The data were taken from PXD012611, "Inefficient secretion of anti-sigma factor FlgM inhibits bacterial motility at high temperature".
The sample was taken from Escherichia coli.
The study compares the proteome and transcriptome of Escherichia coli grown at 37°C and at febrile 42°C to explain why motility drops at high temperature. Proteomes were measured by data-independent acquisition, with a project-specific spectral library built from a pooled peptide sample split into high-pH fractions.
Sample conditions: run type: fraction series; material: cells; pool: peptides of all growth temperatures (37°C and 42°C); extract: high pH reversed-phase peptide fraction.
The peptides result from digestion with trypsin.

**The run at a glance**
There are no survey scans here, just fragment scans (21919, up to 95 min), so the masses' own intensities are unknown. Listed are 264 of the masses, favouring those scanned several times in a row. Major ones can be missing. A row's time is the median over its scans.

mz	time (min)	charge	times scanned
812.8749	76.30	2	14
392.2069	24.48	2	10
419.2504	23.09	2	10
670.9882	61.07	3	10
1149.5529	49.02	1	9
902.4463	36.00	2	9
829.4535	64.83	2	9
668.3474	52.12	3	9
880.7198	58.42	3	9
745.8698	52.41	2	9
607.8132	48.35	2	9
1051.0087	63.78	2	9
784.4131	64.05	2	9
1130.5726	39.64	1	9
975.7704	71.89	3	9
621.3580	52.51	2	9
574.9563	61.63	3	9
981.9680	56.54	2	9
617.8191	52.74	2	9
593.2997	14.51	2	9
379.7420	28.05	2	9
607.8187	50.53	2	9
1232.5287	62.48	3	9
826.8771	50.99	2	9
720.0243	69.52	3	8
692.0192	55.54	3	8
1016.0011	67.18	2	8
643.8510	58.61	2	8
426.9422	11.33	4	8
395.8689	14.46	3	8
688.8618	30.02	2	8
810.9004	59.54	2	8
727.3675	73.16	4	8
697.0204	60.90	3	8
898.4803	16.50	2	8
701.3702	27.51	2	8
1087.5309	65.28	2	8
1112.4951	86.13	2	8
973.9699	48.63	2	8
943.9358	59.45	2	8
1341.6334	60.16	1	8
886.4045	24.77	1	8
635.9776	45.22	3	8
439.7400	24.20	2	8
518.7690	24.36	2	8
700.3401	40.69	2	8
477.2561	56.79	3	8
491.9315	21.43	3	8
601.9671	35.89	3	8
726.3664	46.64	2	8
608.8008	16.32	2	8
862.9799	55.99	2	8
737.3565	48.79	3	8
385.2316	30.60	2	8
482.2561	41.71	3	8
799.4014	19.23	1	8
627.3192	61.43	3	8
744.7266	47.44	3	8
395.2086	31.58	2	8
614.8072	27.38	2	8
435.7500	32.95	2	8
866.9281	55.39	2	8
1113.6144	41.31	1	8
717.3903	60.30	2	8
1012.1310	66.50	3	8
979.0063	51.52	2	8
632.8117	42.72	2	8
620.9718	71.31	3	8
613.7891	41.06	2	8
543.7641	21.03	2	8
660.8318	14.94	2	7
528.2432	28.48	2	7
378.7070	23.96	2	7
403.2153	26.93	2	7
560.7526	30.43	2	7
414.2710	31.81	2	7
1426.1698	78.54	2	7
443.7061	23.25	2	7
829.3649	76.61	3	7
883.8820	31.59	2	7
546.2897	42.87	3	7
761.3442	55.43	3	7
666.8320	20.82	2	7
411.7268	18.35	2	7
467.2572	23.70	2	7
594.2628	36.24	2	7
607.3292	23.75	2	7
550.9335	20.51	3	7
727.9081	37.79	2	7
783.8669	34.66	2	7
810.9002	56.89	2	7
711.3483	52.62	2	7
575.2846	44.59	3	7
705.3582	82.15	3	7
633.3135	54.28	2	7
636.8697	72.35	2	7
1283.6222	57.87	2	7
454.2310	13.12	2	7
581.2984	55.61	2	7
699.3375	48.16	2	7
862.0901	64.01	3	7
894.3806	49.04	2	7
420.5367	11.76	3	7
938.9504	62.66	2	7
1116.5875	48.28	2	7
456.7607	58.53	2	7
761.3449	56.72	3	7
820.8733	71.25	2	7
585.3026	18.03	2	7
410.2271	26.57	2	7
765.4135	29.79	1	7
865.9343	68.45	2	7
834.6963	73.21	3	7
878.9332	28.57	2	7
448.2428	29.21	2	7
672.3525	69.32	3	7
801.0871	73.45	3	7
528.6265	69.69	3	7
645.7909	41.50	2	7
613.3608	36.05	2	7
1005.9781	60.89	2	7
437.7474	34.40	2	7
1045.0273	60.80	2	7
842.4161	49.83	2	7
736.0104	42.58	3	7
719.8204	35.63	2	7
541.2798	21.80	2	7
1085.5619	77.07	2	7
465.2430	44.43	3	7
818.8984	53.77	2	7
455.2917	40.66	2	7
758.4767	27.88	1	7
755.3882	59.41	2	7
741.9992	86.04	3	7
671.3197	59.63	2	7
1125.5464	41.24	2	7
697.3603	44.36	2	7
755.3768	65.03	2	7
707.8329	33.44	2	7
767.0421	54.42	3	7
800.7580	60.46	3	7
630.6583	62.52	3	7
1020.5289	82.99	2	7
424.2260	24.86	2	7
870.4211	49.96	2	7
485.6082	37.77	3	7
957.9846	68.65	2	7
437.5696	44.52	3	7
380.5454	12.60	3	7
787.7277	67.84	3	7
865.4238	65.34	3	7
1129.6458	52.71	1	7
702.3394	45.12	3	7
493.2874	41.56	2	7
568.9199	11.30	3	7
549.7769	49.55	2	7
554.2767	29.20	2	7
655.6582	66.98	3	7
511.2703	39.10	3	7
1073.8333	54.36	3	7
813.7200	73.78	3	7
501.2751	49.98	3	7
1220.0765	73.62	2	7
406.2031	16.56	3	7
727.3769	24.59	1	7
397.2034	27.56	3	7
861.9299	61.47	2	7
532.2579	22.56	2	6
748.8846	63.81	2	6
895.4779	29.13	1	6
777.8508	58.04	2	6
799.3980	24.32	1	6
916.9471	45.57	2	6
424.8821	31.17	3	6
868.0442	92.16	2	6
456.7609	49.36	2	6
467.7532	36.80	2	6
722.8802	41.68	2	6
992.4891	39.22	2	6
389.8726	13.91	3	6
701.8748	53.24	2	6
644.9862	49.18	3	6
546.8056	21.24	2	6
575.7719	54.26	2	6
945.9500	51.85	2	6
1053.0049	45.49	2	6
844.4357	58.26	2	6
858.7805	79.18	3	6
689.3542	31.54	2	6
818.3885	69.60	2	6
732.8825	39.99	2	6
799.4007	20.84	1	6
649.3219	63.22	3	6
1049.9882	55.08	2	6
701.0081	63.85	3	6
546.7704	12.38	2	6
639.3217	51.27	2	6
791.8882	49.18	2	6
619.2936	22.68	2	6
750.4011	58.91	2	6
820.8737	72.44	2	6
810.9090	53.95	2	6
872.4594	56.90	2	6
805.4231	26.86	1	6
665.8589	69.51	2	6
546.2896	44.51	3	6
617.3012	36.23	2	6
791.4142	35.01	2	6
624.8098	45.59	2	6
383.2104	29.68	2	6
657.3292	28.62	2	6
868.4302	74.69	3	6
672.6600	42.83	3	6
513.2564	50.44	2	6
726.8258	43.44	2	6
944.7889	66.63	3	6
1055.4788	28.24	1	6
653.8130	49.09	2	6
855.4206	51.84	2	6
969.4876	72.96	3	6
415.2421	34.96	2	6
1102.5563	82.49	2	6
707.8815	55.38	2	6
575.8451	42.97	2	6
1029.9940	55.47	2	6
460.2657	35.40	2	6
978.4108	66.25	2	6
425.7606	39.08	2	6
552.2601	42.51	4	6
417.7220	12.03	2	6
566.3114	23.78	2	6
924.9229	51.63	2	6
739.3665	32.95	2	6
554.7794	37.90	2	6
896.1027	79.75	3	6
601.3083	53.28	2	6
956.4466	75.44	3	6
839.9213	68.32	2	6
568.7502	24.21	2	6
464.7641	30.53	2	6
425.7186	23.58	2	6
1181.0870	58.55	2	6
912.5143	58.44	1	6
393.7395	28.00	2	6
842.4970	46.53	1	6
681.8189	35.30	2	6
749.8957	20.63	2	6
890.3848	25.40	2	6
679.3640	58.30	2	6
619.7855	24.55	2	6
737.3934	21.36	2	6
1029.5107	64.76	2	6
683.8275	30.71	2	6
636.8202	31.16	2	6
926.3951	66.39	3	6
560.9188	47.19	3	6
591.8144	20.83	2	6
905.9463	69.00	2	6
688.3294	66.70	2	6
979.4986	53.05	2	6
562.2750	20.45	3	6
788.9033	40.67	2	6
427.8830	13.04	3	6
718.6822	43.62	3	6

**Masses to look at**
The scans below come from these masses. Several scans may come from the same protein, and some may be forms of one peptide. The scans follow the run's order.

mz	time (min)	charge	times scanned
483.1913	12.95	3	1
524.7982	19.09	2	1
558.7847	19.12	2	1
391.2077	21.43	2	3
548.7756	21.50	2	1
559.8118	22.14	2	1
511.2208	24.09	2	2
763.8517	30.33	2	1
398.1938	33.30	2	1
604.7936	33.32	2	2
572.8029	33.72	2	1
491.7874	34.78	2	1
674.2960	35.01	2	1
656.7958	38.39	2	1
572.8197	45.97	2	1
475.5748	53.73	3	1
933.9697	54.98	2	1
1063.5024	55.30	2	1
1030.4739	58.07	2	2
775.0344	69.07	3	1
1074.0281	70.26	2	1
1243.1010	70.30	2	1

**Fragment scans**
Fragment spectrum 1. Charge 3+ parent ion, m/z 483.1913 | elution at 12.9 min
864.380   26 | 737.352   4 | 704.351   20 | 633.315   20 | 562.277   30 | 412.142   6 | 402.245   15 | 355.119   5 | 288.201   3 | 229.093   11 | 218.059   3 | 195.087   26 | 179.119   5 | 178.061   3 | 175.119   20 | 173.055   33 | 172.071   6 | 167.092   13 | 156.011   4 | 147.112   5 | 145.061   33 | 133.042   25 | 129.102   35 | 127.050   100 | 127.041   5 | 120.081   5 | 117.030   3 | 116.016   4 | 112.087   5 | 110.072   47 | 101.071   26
Top hit: GDGC(+57.02)GHC(+57.02)AAC(+57.02)NLR - very high, 99%
From: 7-cyano-7-deazaguanine synthase (queC, P77756)
Peak labels:
864.380   26 y7 | 737.352   4 n/a | 704.351   20 y6 | 633.315   20 y5 | 562.277   30 y4 | 412.142   6 internal-GC(+57.02)GH | 402.245   15 y3 | 355.119   5 internal-C(+57.02)GH | 288.201   3 y2 | 229.093   11 n/a | 218.059   3 internal-GC(+57.02) | 195.087   26 internal-GH | 179.119   5 n/a | 178.061   3 n/a | 175.119   20 y1 | 173.055   33 b2 | 172.071   6 n/a | 167.092   13 internal-GH-CO | 156.011   4 n/a | 147.112   5 n/a | 145.061   33 a2 | 133.042   25 immonium C(cam) | 129.102   35 n/a | 127.050   100 n/a | 127.041   5 n/a | 120.081   5 n/a | 117.030   3 n/a | 116.016   4 n/a | 112.087   5 immonium R-NH3 | 110.072   47 immonium H | 101.071   26 n/a

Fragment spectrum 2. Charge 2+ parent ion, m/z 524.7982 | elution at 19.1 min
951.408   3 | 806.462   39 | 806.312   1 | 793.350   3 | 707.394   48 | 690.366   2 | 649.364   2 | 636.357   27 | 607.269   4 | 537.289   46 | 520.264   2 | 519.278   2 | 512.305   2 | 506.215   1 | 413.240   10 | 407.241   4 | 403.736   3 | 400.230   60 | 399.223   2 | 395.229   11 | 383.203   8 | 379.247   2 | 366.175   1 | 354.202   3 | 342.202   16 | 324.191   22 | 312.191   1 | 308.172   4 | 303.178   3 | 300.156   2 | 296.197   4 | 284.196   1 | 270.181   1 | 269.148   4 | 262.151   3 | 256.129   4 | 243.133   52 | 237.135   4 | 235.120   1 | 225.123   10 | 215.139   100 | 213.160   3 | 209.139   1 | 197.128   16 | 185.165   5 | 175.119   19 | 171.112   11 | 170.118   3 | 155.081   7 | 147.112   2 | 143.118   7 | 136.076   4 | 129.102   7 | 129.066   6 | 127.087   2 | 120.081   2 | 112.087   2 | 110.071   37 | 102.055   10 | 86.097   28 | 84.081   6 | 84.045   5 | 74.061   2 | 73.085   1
Top hit: EIVAVHPQR - very high, 99%
From: Bifunctional protein GlmU (glmU, P0ACC8)
Peak labels:
951.408   3 n/a | 806.462   39 y7 | 806.312   1 n/a | 793.350   3 n/a | 707.394   48 y6 | 690.366   2 y6-NH3 | 649.364   2 b6 | 636.357   27 y5 | 607.269   4 n/a | 537.289   46 y4 | 520.264   2 y4-NH3 | 519.278   2 y4-H2O | 512.305   2 b5 | 506.215   1 n/a | 413.240   10 b4 | 407.241   4 internal-VAVH | 403.736   3 y7^2 | 400.230   60 y3 | 399.223   2 n/a | 395.229   11 b4-H2O | 383.203   8 y3-NH3 | 379.247   2 n/a | 366.175   1 n/a | 354.202   3 y6^2 | 342.202   16 b3 | 324.191   22 b3-H2O | 312.191   1 n/a | 308.172   4 internal-AVH | 303.178   3 y2 | 300.156   2 n/a | 296.197   4 n/a | 284.196   1 internal-IVA | 270.181   1 internal-VAV | 269.148   4 y4^2 | 262.151   3 n/a | 256.129   4 n/a | 243.133   52 b2 | 237.135   4 internal-VH | 235.120   1 internal-HP | 225.123   10 b2-H2O | 215.139   100 a2 | 213.160   3 internal-IV | 209.139   1 internal-VH-CO | 197.128   16 n/a | 185.165   5 internal-IV-CO | 175.119   19 y1 | 171.112   11 internal-VA | 170.118   3 n/a | 155.081   7 n/a | 147.112   2 n/a | 143.118   7 internal-VA-CO | 136.076   4 n/a | 129.102   7 n/a | 129.066   6 n/a | 127.087   2 n/a | 120.081   2 n/a | 112.087   2 immonium R-NH3 | 110.071   37 immonium H | 102.055   10 a1 | 86.097   28 immonium L/I | 84.081   6 n/a | 84.045   5 immonium E-H2O | 74.061   2 n/a | 73.085   1 n/a

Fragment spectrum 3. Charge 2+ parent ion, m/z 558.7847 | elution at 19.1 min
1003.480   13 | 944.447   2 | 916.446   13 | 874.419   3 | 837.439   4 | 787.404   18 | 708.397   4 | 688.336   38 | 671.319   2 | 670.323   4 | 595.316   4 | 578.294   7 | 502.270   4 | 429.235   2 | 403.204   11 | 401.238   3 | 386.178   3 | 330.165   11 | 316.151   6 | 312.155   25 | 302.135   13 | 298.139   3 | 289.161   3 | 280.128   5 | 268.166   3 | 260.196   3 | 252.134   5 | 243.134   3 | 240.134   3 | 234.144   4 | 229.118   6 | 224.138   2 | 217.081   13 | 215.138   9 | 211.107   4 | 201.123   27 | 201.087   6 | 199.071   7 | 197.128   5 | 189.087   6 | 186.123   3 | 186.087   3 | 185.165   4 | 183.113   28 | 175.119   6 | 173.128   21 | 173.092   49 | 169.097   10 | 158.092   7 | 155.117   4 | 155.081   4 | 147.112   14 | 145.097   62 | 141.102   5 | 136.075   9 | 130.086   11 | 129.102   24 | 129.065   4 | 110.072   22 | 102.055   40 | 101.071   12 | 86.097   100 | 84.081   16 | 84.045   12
Top hit: LSEVEGVNNR - very high, 99%
From: Bifunctional protein GlmU (glmU, P0ACC8)
Peak labels:
1003.480   13 y9 | 944.447   2 n/a | 916.446   13 y8 | 874.419   3 n/a | 837.439   4 n/a | 787.404   18 y7 | 708.397   4 n/a | 688.336   38 y6 | 671.319   2 n/a | 670.323   4 y6-H2O | 595.316   4 n/a | 578.294   7 n/a | 502.270   4 y4 | 429.235   2 b4 | 403.204   11 y3 | 401.238   3 a4 | 386.178   3 y3-NH3 | 330.165   11 b3 | 316.151   6 internal-SEV | 312.155   25 b3-H2O | 302.135   13 n/a | 298.139   3 internal-SEV-H2O | 289.161   3 y2 | 280.128   5 n/a | 268.166   3 n/a | 260.196   3 n/a | 252.134   5 n/a | 243.134   3 n/a | 240.134   3 n/a | 234.144   4 n/a | 229.118   6 internal-EV | 224.138   2 n/a | 217.081   13 internal-SE | 215.138   9 n/a | 211.107   4 internal-EV-H2O | 201.123   27 b2 | 201.087   6 n/a | 199.071   7 internal-SE-H2O | 197.128   5 n/a | 189.087   6 internal-SE-CO | 186.123   3 n/a | 186.087   3 n/a | 185.165   4 n/a | 183.113   28 b2-H2O | 175.119   6 y1 | 173.128   21 a2 | 173.092   49 n/a | 169.097   10 n/a | 158.092   7 y1-NH3 | 155.117   4 n/a | 155.081   4 n/a | 147.112   14 n/a | 145.097   62 n/a | 141.102   5 n/a | 136.075   9 n/a | 130.086   11 n/a | 129.102   24 n/a | 129.065   4 n/a | 110.072   22 n/a | 102.055   40 immonium E | 101.071   12 n/a | 86.097   100 immonium L/I | 84.081   16 n/a | 84.045   12 immonium E-H2O

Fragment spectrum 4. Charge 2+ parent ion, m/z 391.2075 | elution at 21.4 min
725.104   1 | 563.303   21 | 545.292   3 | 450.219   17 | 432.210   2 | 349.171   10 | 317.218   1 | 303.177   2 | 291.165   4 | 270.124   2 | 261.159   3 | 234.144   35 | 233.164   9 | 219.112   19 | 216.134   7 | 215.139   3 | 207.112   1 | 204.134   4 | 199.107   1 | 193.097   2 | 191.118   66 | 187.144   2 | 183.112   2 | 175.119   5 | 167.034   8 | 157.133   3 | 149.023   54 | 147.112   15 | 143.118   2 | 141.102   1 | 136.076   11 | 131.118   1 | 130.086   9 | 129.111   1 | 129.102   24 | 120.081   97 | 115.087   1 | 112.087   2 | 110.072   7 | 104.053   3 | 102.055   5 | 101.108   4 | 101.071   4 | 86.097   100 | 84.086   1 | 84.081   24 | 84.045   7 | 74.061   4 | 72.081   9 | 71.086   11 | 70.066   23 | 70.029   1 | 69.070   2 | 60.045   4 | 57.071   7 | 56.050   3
Top hit: AFITDSK - very high, 99%
From: Uncharacterized protein YncE (yncE, P76116)
Peak labels:
725.104   1 n/a | 563.303   21 y5 | 545.292   3 y5-H2O | 450.219   17 y4 | 432.210   2 y4-H2O | 349.171   10 y3 | 317.218   1 n/a | 303.177   2 n/a | 291.165   4 n/a | 270.124   2 n/a | 261.159   3 internal-FI | 234.144   35 y2 | 233.164   9 internal-FI-CO | 219.112   19 b2 | 216.134   7 y2-H2O | 215.139   3 internal-IT | 207.112   1 n/a | 204.134   4 n/a | 199.107   1 n/a | 193.097   2 n/a | 191.118   66 a2 | 187.144   2 internal-IT-CO | 183.112   2 n/a | 175.119   5 n/a | 167.034   8 n/a | 157.133   3 n/a | 149.023   54 n/a | 147.112   15 y1 | 143.118   2 n/a | 141.102   1 n/a | 136.076   11 n/a | 131.118   1 n/a | 130.086   9 y1-NH3 | 129.111   1 n/a | 129.102   24 y1-H2O | 120.081   97 immonium F | 115.087   1 n/a | 112.087   2 n/a | 110.072   7 n/a | 104.053   3 n/a | 102.055   5 n/a | 101.108   4 immonium K | 101.071   4 n/a | 86.097   100 immonium L/I | 84.086   1 n/a | 84.081   24 immonium K-NH3 | 84.045   7 n/a | 74.061   4 immonium T | 72.081   9 n/a | 71.086   11 n/a | 70.066   23 n/a | 70.029   1 n/a | 69.070   2 n/a | 60.045   4 immonium S | 57.071   7 n/a | 56.050   3 n/a

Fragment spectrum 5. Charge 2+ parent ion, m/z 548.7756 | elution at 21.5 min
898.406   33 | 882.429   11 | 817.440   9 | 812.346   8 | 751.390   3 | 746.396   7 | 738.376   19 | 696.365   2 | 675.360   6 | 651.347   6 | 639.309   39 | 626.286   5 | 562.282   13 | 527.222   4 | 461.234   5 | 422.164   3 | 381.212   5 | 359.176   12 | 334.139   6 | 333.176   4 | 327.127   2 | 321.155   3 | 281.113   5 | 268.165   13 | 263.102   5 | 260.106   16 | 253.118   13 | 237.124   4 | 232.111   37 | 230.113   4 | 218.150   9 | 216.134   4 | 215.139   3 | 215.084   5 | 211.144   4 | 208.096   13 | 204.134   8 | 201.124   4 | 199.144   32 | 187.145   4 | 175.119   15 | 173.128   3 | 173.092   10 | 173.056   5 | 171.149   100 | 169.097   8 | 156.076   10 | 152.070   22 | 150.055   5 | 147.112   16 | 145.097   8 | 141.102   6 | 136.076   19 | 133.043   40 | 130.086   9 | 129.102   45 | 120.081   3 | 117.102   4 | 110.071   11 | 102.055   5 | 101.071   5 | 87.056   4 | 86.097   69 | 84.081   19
Top hit: VVC(+57.02)VGSNYAK - very high, 99%
From: Oxaloacetate tautomerase YcgM (ycgM, P76004)
Peak labels:
898.406   33 y8 | 882.429   11 n/a | 817.440   9 n/a | 812.346   8 n/a | 751.390   3 n/a | 746.396   7 n/a | 738.376   19 y7 | 696.365   2 n/a | 675.360   6 n/a | 651.347   6 n/a | 639.309   39 y6 | 626.286   5 n/a | 562.282   13 n/a | 527.222   4 n/a | 461.234   5 n/a | 422.164   3 internal-GSNY | 381.212   5 y3 | 359.176   12 b3 | 334.139   6 n/a | 333.176   4 n/a | 327.127   2 n/a | 321.155   3 n/a | 281.113   5 n/a | 268.165   13 n/a | 263.102   5 n/a | 260.106   16 n/a | 253.118   13 n/a | 237.124   4 n/a | 232.111   37 n/a | 230.113   4 n/a | 218.150   9 y2 | 216.134   4 n/a | 215.139   3 n/a | 215.084   5 n/a | 211.144   4 n/a | 208.096   13 n/a | 204.134   8 n/a | 201.124   4 y2-NH3 | 199.144   32 b2 | 187.145   4 n/a | 175.119   15 n/a | 173.128   3 n/a | 173.092   10 n/a | 173.056   5 n/a | 171.149   100 a2 | 169.097   8 n/a | 156.076   10 n/a | 152.070   22 n/a | 150.055   5 n/a | 147.112   16 y1 | 145.097   8 n/a | 141.102   6 n/a | 136.076   19 immonium Y | 133.043   40 immonium C(cam) | 130.086   9 y1-NH3 | 129.102   45 y1-H2O | 120.081   3 n/a | 117.102   4 n/a | 110.071   11 n/a | 102.055   5 n/a | 101.071   5 n/a | 87.056   4 immonium N | 86.097   69 n/a | 84.081   19 immonium K-NH3

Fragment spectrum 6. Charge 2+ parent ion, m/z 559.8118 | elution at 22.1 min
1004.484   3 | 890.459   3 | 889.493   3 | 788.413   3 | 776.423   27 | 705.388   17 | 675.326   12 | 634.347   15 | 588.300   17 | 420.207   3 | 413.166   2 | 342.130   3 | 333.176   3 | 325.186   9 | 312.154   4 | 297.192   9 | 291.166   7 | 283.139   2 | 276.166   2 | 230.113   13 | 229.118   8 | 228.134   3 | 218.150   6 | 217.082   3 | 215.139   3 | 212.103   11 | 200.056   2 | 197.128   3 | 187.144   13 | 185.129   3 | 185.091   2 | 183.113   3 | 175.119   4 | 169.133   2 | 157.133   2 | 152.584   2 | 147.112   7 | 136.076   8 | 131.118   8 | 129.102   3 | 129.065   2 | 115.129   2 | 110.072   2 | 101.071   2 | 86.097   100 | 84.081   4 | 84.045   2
Top hit: GATIAAGTTVTR - very high, 99%
From: Bifunctional protein GlmU (glmU, P0ACC8)
Peak labels:
1004.484   3 n/a | 890.459   3 n/a | 889.493   3 n/a | 788.413   3 n/a | 776.423   27 y8 | 705.388   17 y7 | 675.326   12 n/a | 634.347   15 y6 | 588.300   17 n/a | 420.207   3 n/a | 413.166   2 n/a | 342.130   3 n/a | 333.176   3 n/a | 325.186   9 b4-H2O | 312.154   4 n/a | 297.192   9 n/a | 291.166   7 n/a | 283.139   2 n/a | 276.166   2 y2 | 230.113   13 b3 | 229.118   8 n/a | 228.134   3 n/a | 218.150   6 n/a | 217.082   3 n/a | 215.139   3 internal-TI | 212.103   11 b3-H2O | 200.056   2 n/a | 197.128   3 internal-TI-H2O | 187.144   13 internal-TI-CO | 185.129   3 internal-IA | 185.091   2 n/a | 183.113   3 n/a | 175.119   4 y1 | 169.133   2 n/a | 157.133   2 internal-IA-CO | 152.584   2 n/a | 147.112   7 n/a | 136.076   8 n/a | 131.118   8 n/a | 129.102   3 n/a | 129.065   2 b2 | 115.129   2 n/a | 110.072   2 n/a | 101.071   2 a2 | 86.097   100 immonium L/I | 84.081   4 n/a | 84.045   2 n/a
Another precursor seems to contribute: LNTLSPAEGSK (2+), giving y1 147.112, b2 228.134, y3 291.166, y4 420.207, y6 588.300, y7 675.326, y8 788.413

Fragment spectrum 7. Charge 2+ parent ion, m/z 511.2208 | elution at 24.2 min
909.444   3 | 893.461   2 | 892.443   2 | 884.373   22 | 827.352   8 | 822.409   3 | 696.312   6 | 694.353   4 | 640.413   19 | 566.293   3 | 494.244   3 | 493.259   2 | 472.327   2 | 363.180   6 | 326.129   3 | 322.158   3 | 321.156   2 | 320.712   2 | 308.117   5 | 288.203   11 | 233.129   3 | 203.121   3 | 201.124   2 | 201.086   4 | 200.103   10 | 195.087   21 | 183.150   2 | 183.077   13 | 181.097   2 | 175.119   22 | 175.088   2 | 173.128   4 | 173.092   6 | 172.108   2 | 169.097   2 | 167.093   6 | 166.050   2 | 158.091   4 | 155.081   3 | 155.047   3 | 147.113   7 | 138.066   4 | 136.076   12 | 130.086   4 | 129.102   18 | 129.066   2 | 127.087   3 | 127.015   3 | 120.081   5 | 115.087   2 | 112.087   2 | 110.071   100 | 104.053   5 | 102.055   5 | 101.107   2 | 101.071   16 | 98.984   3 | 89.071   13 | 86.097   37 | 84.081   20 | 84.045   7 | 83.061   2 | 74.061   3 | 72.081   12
Top hit: HGMGFEGMR - very high, 99%
From: NADP-specific glutamate dehydrogenase (gdhA, P00370)
Peak labels:
909.444   3 n/a | 893.461   2 n/a | 892.443   2 n/a | 884.373   22 y8 | 827.352   8 y7 | 822.409   3 n/a | 696.312   6 y6 | 694.353   4 n/a | 640.413   19 n/a | 566.293   3 n/a | 494.244   3 n/a | 493.259   2 n/a | 472.327   2 n/a | 363.180   6 y3 | 326.129   3 b3 | 322.158   3 n/a | 321.156   2 n/a | 320.712   2 n/a | 308.117   5 b3-H2O | 288.203   11 n/a | 233.129   3 n/a | 203.121   3 n/a | 201.124   2 n/a | 201.086   4 n/a | 200.103   10 n/a | 195.087   21 b2 | 183.150   2 n/a | 183.077   13 n/a | 181.097   2 n/a | 175.119   22 y1 | 175.088   2 n/a | 173.128   4 n/a | 173.092   6 n/a | 172.108   2 n/a | 169.097   2 n/a | 167.093   6 a2 | 166.050   2 n/a | 158.091   4 y1-NH3 | 155.081   3 n/a | 155.047   3 n/a | 147.113   7 n/a | 138.066   4 n/a | 136.076   12 n/a | 130.086   4 n/a | 129.102   18 n/a | 129.066   2 n/a | 127.087   3 n/a | 127.015   3 n/a | 120.081   5 immonium F | 115.087   2 n/a | 112.087   2 immonium R-NH3 | 110.071   100 immonium H | 104.053   5 immonium M | 102.055   5 immonium E | 101.107   2 n/a | 101.071   16 n/a | 98.984   3 n/a | 89.071   13 n/a | 86.097   37 n/a | 84.081   20 n/a | 84.045   7 immonium E-H2O | 83.061   2 n/a | 74.061   3 n/a | 72.081   12 n/a

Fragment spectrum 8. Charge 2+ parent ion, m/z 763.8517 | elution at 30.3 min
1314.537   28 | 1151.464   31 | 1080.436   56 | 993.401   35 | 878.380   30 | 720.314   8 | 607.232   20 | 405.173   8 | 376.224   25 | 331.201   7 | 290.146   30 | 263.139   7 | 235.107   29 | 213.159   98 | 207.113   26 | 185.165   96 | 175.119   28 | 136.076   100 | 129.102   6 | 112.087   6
Top hit: IVYASN(+0.98)GTLSDN(+0.98)DR - very high, 99%
From: Flagellar biosynthesis hook-filament junction protein (flgL, A0A9Q6Z8C9)
Peak labels:
1314.537   28 y12 | 1151.464   31 y11 | 1080.436   56 y10 | 993.401   35 y9 | 878.380   30 y8 | 720.314   8 y6 | 607.232   20 y5 | 405.173   8 y3 | 376.224   25 b3 | 331.201   7 n/a | 290.146   30 y2 | 263.139   7 internal-VY | 235.107   29 internal-YA | 213.159   98 b2 | 207.113   26 internal-YA-CO | 185.165   96 a2 | 175.119   28 y1 | 136.076   100 immonium Y | 129.102   6 n/a | 112.087   6 immonium R-NH3

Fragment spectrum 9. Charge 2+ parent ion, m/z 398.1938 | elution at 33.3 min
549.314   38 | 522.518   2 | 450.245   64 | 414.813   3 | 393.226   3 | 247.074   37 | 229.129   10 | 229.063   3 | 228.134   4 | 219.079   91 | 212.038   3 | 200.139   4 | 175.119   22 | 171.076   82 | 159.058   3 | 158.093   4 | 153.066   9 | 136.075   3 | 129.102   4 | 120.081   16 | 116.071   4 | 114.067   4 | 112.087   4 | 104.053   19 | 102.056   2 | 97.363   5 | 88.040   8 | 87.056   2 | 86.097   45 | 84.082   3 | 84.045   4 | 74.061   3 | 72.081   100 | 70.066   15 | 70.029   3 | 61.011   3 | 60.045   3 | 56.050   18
Top hit: DMVGFAR - very high, 98%
From: Adenosylmethionine-8-amino-7-oxononanoate aminotransferase (bioA, P12995)
Peak labels:
549.314   38 y5 | 522.518   2 n/a | 450.245   64 y4 | 414.813   3 n/a | 393.226   3 y3 | 247.074   37 b2 | 229.129   10 y2-NH3 | 229.063   3 b2-H2O | 228.134   4 n/a | 219.079   91 a2 | 212.038   3 n/a | 200.139   4 n/a | 175.119   22 y1 | 171.076   82 n/a | 159.058   3 n/a | 158.093   4 y1-NH3 | 153.066   9 n/a | 136.075   3 n/a | 129.102   4 n/a | 120.081   16 immonium F | 116.071   4 n/a | 114.067   4 n/a | 112.087   4 immonium R-NH3 | 104.053   19 immonium M | 102.056   2 n/a | 97.363   5 n/a | 88.040   8 a1 | 87.056   2 n/a | 86.097   45 n/a | 84.082   3 n/a | 84.045   4 n/a | 74.061   3 n/a | 72.081   100 immonium V | 70.066   15 n/a | 70.029   3 n/a | 61.011   3 n/a | 60.045   3 n/a | 56.050   18 n/a

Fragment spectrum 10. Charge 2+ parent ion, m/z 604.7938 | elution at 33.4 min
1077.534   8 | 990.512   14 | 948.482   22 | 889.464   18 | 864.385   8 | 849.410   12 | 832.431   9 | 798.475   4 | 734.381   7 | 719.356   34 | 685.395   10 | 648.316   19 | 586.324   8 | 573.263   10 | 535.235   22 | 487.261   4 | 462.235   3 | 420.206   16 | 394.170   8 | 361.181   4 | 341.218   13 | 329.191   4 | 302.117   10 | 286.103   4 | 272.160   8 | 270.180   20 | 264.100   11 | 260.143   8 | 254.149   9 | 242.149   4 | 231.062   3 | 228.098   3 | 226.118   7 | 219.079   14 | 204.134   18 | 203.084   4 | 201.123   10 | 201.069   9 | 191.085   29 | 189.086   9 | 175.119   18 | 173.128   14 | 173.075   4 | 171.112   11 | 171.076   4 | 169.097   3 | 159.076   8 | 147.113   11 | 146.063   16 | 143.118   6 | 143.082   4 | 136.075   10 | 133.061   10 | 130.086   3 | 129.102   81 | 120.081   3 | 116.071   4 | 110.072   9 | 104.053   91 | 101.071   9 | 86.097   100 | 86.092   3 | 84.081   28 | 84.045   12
Top hit: MSTGLALDSEGK - very high, 99%
From: Uncharacterized protein YncE (yncE, P76116)
Peak labels:
1077.534   8 y11 | 990.512   14 y10 | 948.482   22 n/a | 889.464   18 y9 | 864.385   8 n/a | 849.410   12 n/a | 832.431   9 y8 | 798.475   4 n/a | 734.381   7 n/a | 719.356   34 y7 | 685.395   10 n/a | 648.316   19 y6 | 586.324   8 n/a | 573.263   10 n/a | 535.235   22 y5 | 487.261   4 n/a | 462.235   3 n/a | 420.206   16 y4 | 394.170   8 n/a | 361.181   4 n/a | 341.218   13 n/a | 329.191   4 n/a | 302.117   10 b3-H2O | 286.103   4 n/a | 272.160   8 internal-TGL | 270.180   20 n/a | 264.100   11 n/a | 260.143   8 n/a | 254.149   9 internal-TGL-H2O | 242.149   4 internal-GLA | 231.062   3 n/a | 228.098   3 n/a | 226.118   7 n/a | 219.079   14 b2 | 204.134   18 y2 | 203.084   4 n/a | 201.123   10 n/a | 201.069   9 b2-H2O | 191.085   29 a2 | 189.086   9 internal-ST | 175.119   18 n/a | 173.128   14 n/a | 173.075   4 n/a | 171.112   11 internal-GL | 171.076   4 internal-ST-H2O | 169.097   3 n/a | 159.076   8 internal-TG | 147.113   11 y1 | 146.063   16 n/a | 143.118   6 internal-GL-CO | 143.082   4 n/a | 136.075   10 n/a | 133.061   10 n/a | 130.086   3 y1-NH3 | 129.102   81 y1-H2O | 120.081   3 n/a | 116.071   4 n/a | 110.072   9 n/a | 104.053   91 immonium M | 101.071   9 n/a | 86.097   100 immonium L/I | 86.092   3 n/a | 84.081   28 immonium K-NH3 | 84.045   12 immonium E-H2O

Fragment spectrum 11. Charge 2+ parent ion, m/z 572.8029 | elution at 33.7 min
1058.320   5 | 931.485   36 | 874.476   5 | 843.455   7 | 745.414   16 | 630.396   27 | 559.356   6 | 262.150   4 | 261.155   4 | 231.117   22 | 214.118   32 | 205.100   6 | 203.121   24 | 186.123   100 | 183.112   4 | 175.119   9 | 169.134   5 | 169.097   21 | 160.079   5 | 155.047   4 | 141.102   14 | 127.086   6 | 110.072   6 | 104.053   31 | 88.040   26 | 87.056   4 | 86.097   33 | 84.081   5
Top hit: NVGEN(+0.98)ALAISR - very high, 99%
From: Bifunctional protein GlmU (glmU, P0ACC8)
Peak labels:
1058.320   5 n/a | 931.485   36 y9 | 874.476   5 y8 | 843.455   7 n/a | 745.414   16 y7 | 630.396   27 y6 | 559.356   6 y5 | 262.150   4 y2 | 261.155   4 n/a | 231.117   22 n/a | 214.118   32 b2 | 205.100   6 n/a | 203.121   24 n/a | 186.123   100 a2 | 183.112   4 n/a | 175.119   9 y1 | 169.134   5 n/a | 169.097   21 n/a | 160.079   5 n/a | 155.047   4 n/a | 141.102   14 n/a | 127.086   6 n/a | 110.072   6 n/a | 104.053   31 n/a | 88.040   26 n/a | 87.056   4 a1 | 86.097   33 immonium L/I | 84.081   5 n/a

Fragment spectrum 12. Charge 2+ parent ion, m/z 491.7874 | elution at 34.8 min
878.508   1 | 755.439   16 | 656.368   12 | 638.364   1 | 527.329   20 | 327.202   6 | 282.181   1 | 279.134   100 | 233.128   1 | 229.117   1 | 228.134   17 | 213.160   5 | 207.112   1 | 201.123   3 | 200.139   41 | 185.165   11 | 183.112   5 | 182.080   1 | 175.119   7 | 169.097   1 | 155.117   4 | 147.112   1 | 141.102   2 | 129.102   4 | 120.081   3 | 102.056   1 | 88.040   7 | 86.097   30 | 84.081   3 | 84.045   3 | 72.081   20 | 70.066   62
Top hit: NLVEPAIAR - very high, 99%
From: Galactonate operon transcriptional repressor (dgoR, P31460)
Peak labels:
878.508   1 n/a | 755.439   16 y7 | 656.368   12 y6 | 638.364   1 y6-H2O | 527.329   20 y5 | 327.202   6 b3 | 282.181   1 internal-PAI | 279.134   100 n/a | 233.128   1 n/a | 229.117   1 internal-VE | 228.134   17 b2 | 213.160   5 internal-LV | 207.112   1 n/a | 201.123   3 internal-VE-CO | 200.139   41 a2 | 185.165   11 internal-LV-CO | 183.112   5 n/a | 182.080   1 n/a | 175.119   7 y1 | 169.097   1 internal-PA | 155.117   4 n/a | 147.112   1 n/a | 141.102   2 internal-PA-CO | 129.102   4 n/a | 120.081   3 n/a | 102.056   1 immonium E | 88.040   7 n/a | 86.097   30 immonium L/I | 84.081   3 n/a | 84.045   3 immonium E-H2O | 72.081   20 immonium V | 70.066   62 immonium P

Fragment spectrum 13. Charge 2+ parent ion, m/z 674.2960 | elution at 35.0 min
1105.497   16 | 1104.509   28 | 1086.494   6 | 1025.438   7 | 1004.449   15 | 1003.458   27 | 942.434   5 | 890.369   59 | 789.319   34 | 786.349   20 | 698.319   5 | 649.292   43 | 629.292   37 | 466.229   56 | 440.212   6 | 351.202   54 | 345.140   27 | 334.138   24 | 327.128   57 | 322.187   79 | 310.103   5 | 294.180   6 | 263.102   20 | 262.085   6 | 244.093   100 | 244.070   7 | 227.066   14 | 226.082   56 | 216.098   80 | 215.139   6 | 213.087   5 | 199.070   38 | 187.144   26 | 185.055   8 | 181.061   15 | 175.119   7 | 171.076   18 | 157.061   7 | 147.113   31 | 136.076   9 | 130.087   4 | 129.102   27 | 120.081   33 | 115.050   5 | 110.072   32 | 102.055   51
Top hit: NETLTC(+57.02)YN(+0.98)GFK - very high, 99%
From: 7-cyano-7-deazaguanine synthase (queC, P77756)
Peak labels:
1105.497   16 n/a | 1104.509   28 y9 | 1086.494   6 y9-H2O | 1025.438   7 n/a | 1004.449   15 n/a | 1003.458   27 y8 | 942.434   5 n/a | 890.369   59 y7 | 789.319   34 y6 | 786.349   20 n/a | 698.319   5 n/a | 649.292   43 n/a | 629.292   37 y5 | 466.229   56 y4 | 440.212   6 b4-H2O | 351.202   54 y3 | 345.140   27 b3 | 334.138   24 n/a | 327.128   57 b3-H2O | 322.187   79 n/a | 310.103   5 n/a | 294.180   6 y2 | 263.102   20 n/a | 262.085   6 internal-TC(+57.02) | 244.093   100 b2 | 244.070   7 n/a | 227.066   14 b2-NH3 | 226.082   56 b2-H2O | 216.098   80 a2 | 215.139   6 internal-TL | 213.087   5 n/a | 199.070   38 n/a | 187.144   26 internal-TL-CO | 185.055   8 n/a | 181.061   15 n/a | 175.119   7 n/a | 171.076   18 n/a | 157.061   7 n/a | 147.113   31 y1 | 136.076   9 immonium Y | 130.087   4 y1-NH3 | 129.102   27 y1-H2O | 120.081   33 immonium F | 115.050   5 n/a | 110.072   32 n/a | 102.055   51 immonium E

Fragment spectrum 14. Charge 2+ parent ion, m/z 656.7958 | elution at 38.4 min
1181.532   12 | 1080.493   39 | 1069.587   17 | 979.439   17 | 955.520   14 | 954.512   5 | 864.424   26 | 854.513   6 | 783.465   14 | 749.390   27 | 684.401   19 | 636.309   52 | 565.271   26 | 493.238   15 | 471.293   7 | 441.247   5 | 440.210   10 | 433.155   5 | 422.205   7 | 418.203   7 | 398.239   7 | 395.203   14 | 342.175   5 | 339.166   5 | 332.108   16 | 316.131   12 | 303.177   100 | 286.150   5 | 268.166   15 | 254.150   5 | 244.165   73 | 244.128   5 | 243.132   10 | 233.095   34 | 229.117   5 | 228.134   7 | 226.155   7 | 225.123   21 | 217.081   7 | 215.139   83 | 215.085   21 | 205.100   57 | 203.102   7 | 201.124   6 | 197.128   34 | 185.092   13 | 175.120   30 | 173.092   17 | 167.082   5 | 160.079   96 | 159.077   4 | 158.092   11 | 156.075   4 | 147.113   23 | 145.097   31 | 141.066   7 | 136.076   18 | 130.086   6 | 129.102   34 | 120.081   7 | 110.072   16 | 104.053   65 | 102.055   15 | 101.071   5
Top hit: MTTDDLAFDQR - very high, 99%
From: Adenosylmethionine-8-amino-7-oxononanoate aminotransferase (bioA, P12995)
Peak labels:
1181.532   12 y10 | 1080.493   39 y9 | 1069.587   17 n/a | 979.439   17 y8 | 955.520   14 n/a | 954.512   5 n/a | 864.424   26 y7 | 854.513   6 n/a | 783.465   14 n/a | 749.390   27 y6 | 684.401   19 n/a | 636.309   52 y5 | 565.271   26 y4 | 493.238   15 n/a | 471.293   7 n/a | 441.247   5 n/a | 440.210   10 n/a | 433.155   5 internal-TTDD | 422.205   7 n/a | 418.203   7 y3 | 398.239   7 n/a | 395.203   14 n/a | 342.175   5 n/a | 339.166   5 n/a | 332.108   16 internal-TDD | 316.131   12 b3-H2O | 303.177   100 y2 | 286.150   5 y2-NH3 | 268.166   15 n/a | 254.150   5 n/a | 244.165   73 n/a | 244.128   5 n/a | 243.132   10 n/a | 233.095   34 b2 | 229.117   5 internal-DL | 228.134   7 n/a | 226.155   7 n/a | 225.123   21 n/a | 217.081   7 internal-TD | 215.139   83 n/a | 215.085   21 b2-H2O | 205.100   57 a2 | 203.102   7 internal-TT | 201.124   6 internal-DL-CO | 197.128   34 n/a | 185.092   13 internal-TT-H2O | 175.120   30 y1 | 173.092   17 n/a | 167.082   5 n/a | 160.079   96 n/a | 159.077   4 n/a | 158.092   11 y1-NH3 | 156.075   4 n/a | 147.113   23 n/a | 145.097   31 n/a | 141.066   7 n/a | 136.076   18 n/a | 130.086   6 n/a | 129.102   34 n/a | 120.081   7 immonium F | 110.072   16 n/a | 104.053   65 immonium M | 102.055   15 n/a | 101.071   5 immonium Q

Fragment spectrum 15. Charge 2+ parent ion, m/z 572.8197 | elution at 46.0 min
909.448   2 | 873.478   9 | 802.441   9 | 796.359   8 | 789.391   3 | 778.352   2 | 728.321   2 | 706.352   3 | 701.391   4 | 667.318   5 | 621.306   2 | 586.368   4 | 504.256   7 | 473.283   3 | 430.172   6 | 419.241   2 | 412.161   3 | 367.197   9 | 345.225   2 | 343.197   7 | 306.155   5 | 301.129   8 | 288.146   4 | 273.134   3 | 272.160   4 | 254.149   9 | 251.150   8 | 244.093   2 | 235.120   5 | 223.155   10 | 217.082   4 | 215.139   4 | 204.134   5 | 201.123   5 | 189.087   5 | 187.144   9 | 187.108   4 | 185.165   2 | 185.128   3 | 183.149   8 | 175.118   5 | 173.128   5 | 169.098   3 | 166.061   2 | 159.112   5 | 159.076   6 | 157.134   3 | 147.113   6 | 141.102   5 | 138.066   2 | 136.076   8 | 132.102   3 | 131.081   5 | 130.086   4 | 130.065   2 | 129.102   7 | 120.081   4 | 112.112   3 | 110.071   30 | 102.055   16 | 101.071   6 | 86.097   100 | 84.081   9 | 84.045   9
Top hit: ASLATDIQGLR - very high, 99%
From: Flagellar biosynthesis hook-filament junction protein (flgL, A0A9Q6Z8C9)
Peak labels:
909.448   2 n/a | 873.478   9 y8 | 802.441   9 y7 | 796.359   8 n/a | 789.391   3 n/a | 778.352   2 n/a | 728.321   2 n/a | 706.352   3 n/a | 701.391   4 y6 | 667.318   5 n/a | 621.306   2 n/a | 586.368   4 y5 | 504.256   7 n/a | 473.283   3 y4 | 430.172   6 n/a | 419.241   2 n/a | 412.161   3 n/a | 367.197   9 n/a | 345.225   2 y3 | 343.197   7 b4 | 306.155   5 n/a | 301.129   8 n/a | 288.146   4 n/a | 273.134   3 n/a | 272.160   4 b3 | 254.149   9 b3-H2O | 251.150   8 n/a | 244.093   2 n/a | 235.120   5 n/a | 223.155   10 n/a | 217.082   4 n/a | 215.139   4 n/a | 204.134   5 n/a | 201.123   5 n/a | 189.087   5 n/a | 187.144   9 n/a | 187.108   4 n/a | 185.165   2 n/a | 185.128   3 n/a | 183.149   8 n/a | 175.118   5 y1 | 173.128   5 n/a | 169.098   3 n/a | 166.061   2 n/a | 159.112   5 n/a | 159.076   6 b2 | 157.134   3 n/a | 147.113   6 n/a | 141.102   5 n/a | 138.066   2 n/a | 136.076   8 n/a | 132.102   3 n/a | 131.081   5 a2 | 130.086   4 n/a | 130.065   2 n/a | 129.102   7 n/a | 120.081   4 n/a | 112.112   3 n/a | 110.071   30 n/a | 102.055   16 n/a | 101.071   6 immonium Q | 86.097   100 immonium L/I | 84.081   9 n/a | 84.045   9 immonium Q-NH3

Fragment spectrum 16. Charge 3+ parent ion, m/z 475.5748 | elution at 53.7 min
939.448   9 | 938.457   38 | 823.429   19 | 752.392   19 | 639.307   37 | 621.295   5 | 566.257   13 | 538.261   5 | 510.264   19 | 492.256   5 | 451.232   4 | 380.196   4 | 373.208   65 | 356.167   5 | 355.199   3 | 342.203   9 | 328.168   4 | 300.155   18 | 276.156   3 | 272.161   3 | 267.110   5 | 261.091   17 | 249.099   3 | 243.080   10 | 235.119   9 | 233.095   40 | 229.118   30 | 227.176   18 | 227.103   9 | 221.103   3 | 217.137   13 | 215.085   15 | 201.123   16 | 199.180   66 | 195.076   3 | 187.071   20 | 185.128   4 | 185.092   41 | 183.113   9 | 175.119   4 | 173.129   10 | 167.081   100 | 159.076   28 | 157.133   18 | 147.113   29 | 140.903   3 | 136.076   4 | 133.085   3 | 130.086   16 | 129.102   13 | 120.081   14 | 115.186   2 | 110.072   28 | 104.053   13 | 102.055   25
Top hit: EMLLDAIEHPEK - very high, 99%
From: PFL-like enzyme TdcE (tdcE, P42632)
Peak labels:
939.448   9 n/a | 938.457   38 y8 | 823.429   19 y7 | 752.392   19 y6 | 639.307   37 y5 | 621.295   5 y5-H2O | 566.257   13 n/a | 538.261   5 n/a | 510.264   19 y4 | 492.256   5 y4-H2O | 451.232   4 internal-AIEH | 380.196   4 n/a | 373.208   65 y3 | 356.167   5 b3-H2O | 355.199   3 y3-H2O | 342.203   9 internal-LLD | 328.168   4 n/a | 300.155   18 internal-LDA | 276.156   3 y2 | 272.161   3 n/a | 267.110   5 internal-EH | 261.091   17 b2 | 249.099   3 internal-EH-H2O | 243.080   10 b2-H2O | 235.119   9 internal-HP | 233.095   40 a2 | 229.118   30 internal-LD | 227.176   18 internal-LL | 227.103   9 internal-PE | 221.103   3 n/a | 217.137   13 n/a | 215.085   15 n/a | 201.123   16 internal-LD-CO | 199.180   66 internal-LL-CO | 195.076   3 n/a | 187.071   20 internal-DA | 185.128   4 internal-AI | 185.092   41 n/a | 183.113   9 n/a | 175.119   4 n/a | 173.129   10 n/a | 167.081   100 n/a | 159.076   28 internal-DA-CO | 157.133   18 internal-AI-CO | 147.113   29 y1 | 140.903   3 n/a | 136.076   4 n/a | 133.085   3 n/a | 130.086   16 y1-NH3 | 129.102   13 y1-H2O | 120.081   14 n/a | 115.186   2 n/a | 110.072   28 immonium H | 104.053   13 immonium M | 102.055   25 a1

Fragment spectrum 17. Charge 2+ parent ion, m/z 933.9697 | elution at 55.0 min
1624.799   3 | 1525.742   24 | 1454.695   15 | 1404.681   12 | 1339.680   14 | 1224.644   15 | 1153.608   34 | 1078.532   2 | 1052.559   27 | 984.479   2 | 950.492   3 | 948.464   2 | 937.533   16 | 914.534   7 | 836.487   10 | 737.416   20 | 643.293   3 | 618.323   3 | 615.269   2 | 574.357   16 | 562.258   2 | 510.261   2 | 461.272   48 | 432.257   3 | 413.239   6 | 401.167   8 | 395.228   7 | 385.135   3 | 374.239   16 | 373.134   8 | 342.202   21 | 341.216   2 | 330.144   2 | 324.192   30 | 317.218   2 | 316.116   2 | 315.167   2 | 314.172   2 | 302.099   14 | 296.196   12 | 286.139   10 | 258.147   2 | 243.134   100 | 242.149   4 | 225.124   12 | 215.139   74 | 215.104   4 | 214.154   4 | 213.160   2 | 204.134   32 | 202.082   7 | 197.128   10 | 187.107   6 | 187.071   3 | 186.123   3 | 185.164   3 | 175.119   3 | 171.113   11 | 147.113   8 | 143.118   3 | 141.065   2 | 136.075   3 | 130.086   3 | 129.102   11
Top hit: ELVADDATN(+0.98)TVYISGIGK - very high, 99%
From: Uncharacterized protein YncE (yncE, P76116)
Peak labels:
1624.799   3 y16 | 1525.742   24 y15 | 1454.695   15 y14 | 1404.681   12 n/a | 1339.680   14 y13 | 1224.644   15 y12 | 1153.608   34 y11 | 1078.532   2 n/a | 1052.559   27 y10 | 984.479   2 n/a | 950.492   3 n/a | 948.464   2 n/a | 937.533   16 y9 | 914.534   7 n/a | 836.487   10 y8 | 737.416   20 y7 | 643.293   3 b6 | 618.323   3 n/a | 615.269   2 n/a | 574.357   16 y6 | 562.258   2 n/a | 510.261   2 n/a | 461.272   48 y5 | 432.257   3 n/a | 413.239   6 b4 | 401.167   8 internal-VADD | 395.228   7 b4-H2O | 385.135   3 n/a | 374.239   16 y4 | 373.134   8 internal-ADDA | 342.202   21 b3 | 341.216   2 n/a | 330.144   2 n/a | 324.192   30 b3-H2O | 317.218   2 y3 | 316.116   2 n/a | 315.167   2 internal-SGIG | 314.172   2 n/a | 302.099   14 internal-ADD | 296.196   12 n/a | 286.139   10 internal-VAD | 258.147   2 internal-ISG | 243.134   100 b2 | 242.149   4 n/a | 225.124   12 b2-H2O | 215.139   74 a2 | 215.104   4 n/a | 214.154   4 n/a | 213.160   2 internal-LV | 204.134   32 y2 | 202.082   7 n/a | 197.128   10 n/a | 187.107   6 y2-NH3 | 187.071   3 internal-AD | 186.123   3 y2-H2O | 185.164   3 internal-LV-CO | 175.119   3 n/a | 171.113   11 internal-VA | 147.113   8 y1 | 143.118   3 internal-VA-CO | 141.065   2 n/a | 136.075   3 immonium Y | 130.086   3 y1-NH3 | 129.102   11 y1-H2O

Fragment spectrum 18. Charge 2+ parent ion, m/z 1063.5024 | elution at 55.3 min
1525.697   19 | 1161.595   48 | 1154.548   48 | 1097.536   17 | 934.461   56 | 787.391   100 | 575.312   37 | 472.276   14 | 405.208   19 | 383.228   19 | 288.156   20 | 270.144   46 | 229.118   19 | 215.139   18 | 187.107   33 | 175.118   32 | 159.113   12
Top hit: SVTLAENEQGYFPDAVTER - very high, 99%
From: Sugar fermentation stimulation protein A (sfsA, P0A824)
Peak labels:
1525.697   19 y13 | 1161.595   48 n/a | 1154.548   48 y10 | 1097.536   17 y9 | 934.461   56 y8 | 787.391   100 y7 | 575.312   37 y5 | 472.276   14 b5 | 405.208   19 y3 | 383.228   19 b4-H2O | 288.156   20 b3 | 270.144   46 b3-H2O | 229.118   19 n/a | 215.139   18 internal-TL | 187.107   33 b2 | 175.118   32 y1 | 159.113   12 a2

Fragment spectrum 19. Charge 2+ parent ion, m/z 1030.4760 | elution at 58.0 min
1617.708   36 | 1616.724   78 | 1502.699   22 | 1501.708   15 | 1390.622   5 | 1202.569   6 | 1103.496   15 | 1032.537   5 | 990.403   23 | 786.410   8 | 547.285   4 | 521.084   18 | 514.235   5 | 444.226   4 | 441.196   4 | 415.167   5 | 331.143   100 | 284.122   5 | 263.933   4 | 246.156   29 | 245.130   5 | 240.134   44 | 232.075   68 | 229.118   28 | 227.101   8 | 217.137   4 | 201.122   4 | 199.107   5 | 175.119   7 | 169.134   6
Top hit: AC(+57.02)VIPEGMVIGENAEEDAR - very high, 99%
From: Glucose-1-phosphate adenylyltransferase (glgC, P0A6V3)
Peak labels:
1617.708   36 n/a | 1616.724   78 y15 | 1502.699   22 n/a | 1501.708   15 n/a | 1390.622   5 y13 | 1202.569   6 y11 | 1103.496   15 y10 | 1032.537   5 n/a | 990.403   23 y9 | 786.410   8 n/a | 547.285   4 n/a | 521.084   18 n/a | 514.235   5 internal-PEGMV | 444.226   4 b4 | 441.196   4 n/a | 415.167   5 internal-PEGM | 331.143   100 b3 | 284.122   5 internal-PEG | 263.933   4 n/a | 246.156   29 y2 | 245.130   5 n/a | 240.134   44 n/a | 232.075   68 b2 | 229.118   28 n/a | 227.101   8 internal-PE | 217.137   4 n/a | 201.122   4 n/a | 199.107   5 internal-PE-CO | 175.119   7 y1 | 169.134   6 n/a

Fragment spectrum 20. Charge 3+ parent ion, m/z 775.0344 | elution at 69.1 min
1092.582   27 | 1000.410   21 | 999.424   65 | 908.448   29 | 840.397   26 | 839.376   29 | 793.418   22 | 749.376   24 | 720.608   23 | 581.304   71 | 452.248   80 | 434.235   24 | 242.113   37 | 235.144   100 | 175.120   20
Top hit: YVPGSPLPAEAELC(+57.02)EEFATSR - high, 90%
From: Galactonate operon transcriptional repressor (dgoR, P31460)
Peak labels:
1092.582   27 n/a | 1000.410   21 n/a | 999.424   65 y8 | 908.448   29 n/a | 840.397   26 n/a | 839.376   29 y7 | 793.418   22 b8-H2O | 749.376   24 n/a | 720.608   23 n/a | 581.304   71 y5 | 452.248   80 internal-PGSPL | 434.235   24 y4 | 242.113   37 internal-PGS | 235.144   100 a2 | 175.120   20 y1

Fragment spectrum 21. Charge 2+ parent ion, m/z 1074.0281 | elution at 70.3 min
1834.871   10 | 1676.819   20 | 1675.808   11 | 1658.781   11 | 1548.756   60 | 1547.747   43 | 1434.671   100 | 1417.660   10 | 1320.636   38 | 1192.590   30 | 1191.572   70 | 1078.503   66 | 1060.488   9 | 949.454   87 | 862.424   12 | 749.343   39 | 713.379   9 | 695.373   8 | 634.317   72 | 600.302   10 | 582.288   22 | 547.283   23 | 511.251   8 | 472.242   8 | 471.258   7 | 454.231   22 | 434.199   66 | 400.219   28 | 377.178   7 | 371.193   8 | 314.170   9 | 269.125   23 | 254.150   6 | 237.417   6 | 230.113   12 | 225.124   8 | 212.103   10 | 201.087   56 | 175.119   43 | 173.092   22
Top hit: AELGTQLNELESLDSLGSDR - very high, 99%
From: Flagellar biosynthesis hook-filament junction protein (flgL, A0A9Q6Z8C9)
Peak labels:
1834.871   10 n/a | 1676.819   20 y15+i | 1675.808   11 y15 | 1658.781   11 y15-NH3 | 1548.756   60 y14+i | 1547.747   43 y14 | 1434.671   100 y13 | 1417.660   10 y13-NH3 | 1320.636   38 y12 | 1192.590   30 n/a | 1191.572   70 y11 | 1078.503   66 y10 | 1060.488   9 y10-H2O | 949.454   87 y9 | 862.424   12 y8 | 749.343   39 y7 | 713.379   9 b7 | 695.373   8 b7-H2O | 634.317   72 y6 | 600.302   10 b6 | 582.288   22 b6-H2O | 547.283   23 y5 | 511.251   8 n/a | 472.242   8 b5 | 471.258   7 n/a | 454.231   22 b5-H2O | 434.199   66 y4 | 400.219   28 internal-LGTQ | 377.178   7 y3 | 371.193   8 b4 | 314.170   9 b3 | 269.125   23 n/a | 254.150   6 n/a | 237.417   6 n/a | 230.113   12 internal-TQ | 225.124   8 n/a | 212.103   10 internal-TQ-H2O | 201.087   56 b2 | 175.119   43 y1 | 173.092   22 a2

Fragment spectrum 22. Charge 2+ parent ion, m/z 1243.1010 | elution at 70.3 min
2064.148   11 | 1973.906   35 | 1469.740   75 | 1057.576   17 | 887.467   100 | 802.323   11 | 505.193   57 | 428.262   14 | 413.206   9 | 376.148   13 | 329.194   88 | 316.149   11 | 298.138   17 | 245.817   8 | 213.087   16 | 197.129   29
Top hit: DSIPVPDYEPEADGIPNTFVPGR - high, 90%
From: 7-cyano-7-deazaguanine synthase (queC, P77756)
Peak labels:
2064.148   11 n/a | 1973.906   35 y18 | 1469.740   75 y14 | 1057.576   17 y10 | 887.467   100 y8 | 802.323   11 n/a | 505.193   57 internal-PDYE | 428.262   14 y4 | 413.206   9 b4 | 376.148   13 internal-PDY | 329.194   88 y3 | 316.149   11 b3 | 298.138   17 b3-H2O | 245.817   8 n/a | 213.087   16 internal-PD | 197.129   29 internal-PV

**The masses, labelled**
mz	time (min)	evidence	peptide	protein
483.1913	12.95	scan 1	GDGC(+57.02)GHC(+57.02)AAC(+57.02)NLR	queC
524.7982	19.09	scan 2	EIVAVHPQR	glmU
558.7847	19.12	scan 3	LSEVEGVNNR	glmU
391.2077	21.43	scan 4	AFITDSK	yncE
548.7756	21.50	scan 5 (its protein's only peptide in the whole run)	VVC(+57.02)VGSNYAK	ycgM (rests on one peptide)
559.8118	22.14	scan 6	GATIAAGTTVTR	glmU
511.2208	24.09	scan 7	HGMGFEGMR	gdhA
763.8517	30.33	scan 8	IVYASN(+0.98)GTLSDN(+0.98)DR	flgL
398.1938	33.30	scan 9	DMVGFAR	bioA
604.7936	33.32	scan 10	MSTGLALDSEGK	yncE
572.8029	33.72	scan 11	NVGEN(+0.98)ALAISR	glmU
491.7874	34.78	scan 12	NLVEPAIAR	dgoR
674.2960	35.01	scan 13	NETLTC(+57.02)YN(+0.98)GFK	queC
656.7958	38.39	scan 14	MTTDDLAFDQR	bioA
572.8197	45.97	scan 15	ASLATDIQGLR	flgL
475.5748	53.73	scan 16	EMLLDAIEHPEK	tdcE
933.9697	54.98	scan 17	ELVADDATN(+0.98)TVYISGIGK	yncE
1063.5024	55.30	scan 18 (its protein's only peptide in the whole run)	SVTLAENEQGYFPDAVTER	sfsA (rests on one peptide)
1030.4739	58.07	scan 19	AC(+57.02)VIPEGMVIGENAEEDAR	glgC
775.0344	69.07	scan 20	YVPGSPLPAEAELC(+57.02)EEFATSR	dgoR
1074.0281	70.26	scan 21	AELGTQLNELESLDSLGSDR	flgL
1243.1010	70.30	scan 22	DSIPVPDYEPEADGIPNTFVPGR	queC

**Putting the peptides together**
- Scans 1, 13 and 22: 3 peptides of 7-cyano-7-deazaguanine synthase (queC, P77756). These scans cover residues 77-99 and 183-206 of its 231 residues.
- Scans 2, 3, 6 and 11: 4 peptides of Bifunctional protein GlmU (glmU, P0ACC8). These scans cover residues 211-229 and 418-440 of its 456 residues.
- Scans 4, 10 and 17: 3 peptides of Uncharacterized protein YncE (yncE, P76116). These scans cover residues 145-162, 186-197 and 245-251 of its 353 residues.
- Scans 8, 15 and 21: 3 peptides of Flagellar biosynthesis hook-filament junction protein (flgL, A0A9Q6Z8C9). These scans cover residues 94-118 and 248-267 of its 317 residues.
- Scans 9 and 14: 2 peptides of Adenosylmethionine-8-amino-7-oxononanoate aminotransferase (bioA, P12995). These scans cover residues 1-11 and 190-196 of its 429 residues.
- Scans 12 and 20: 2 peptides of Galactonate operon transcriptional repressor (dgoR, P31460). These scans cover residues 22-42 and 103-111 of its 229 residues.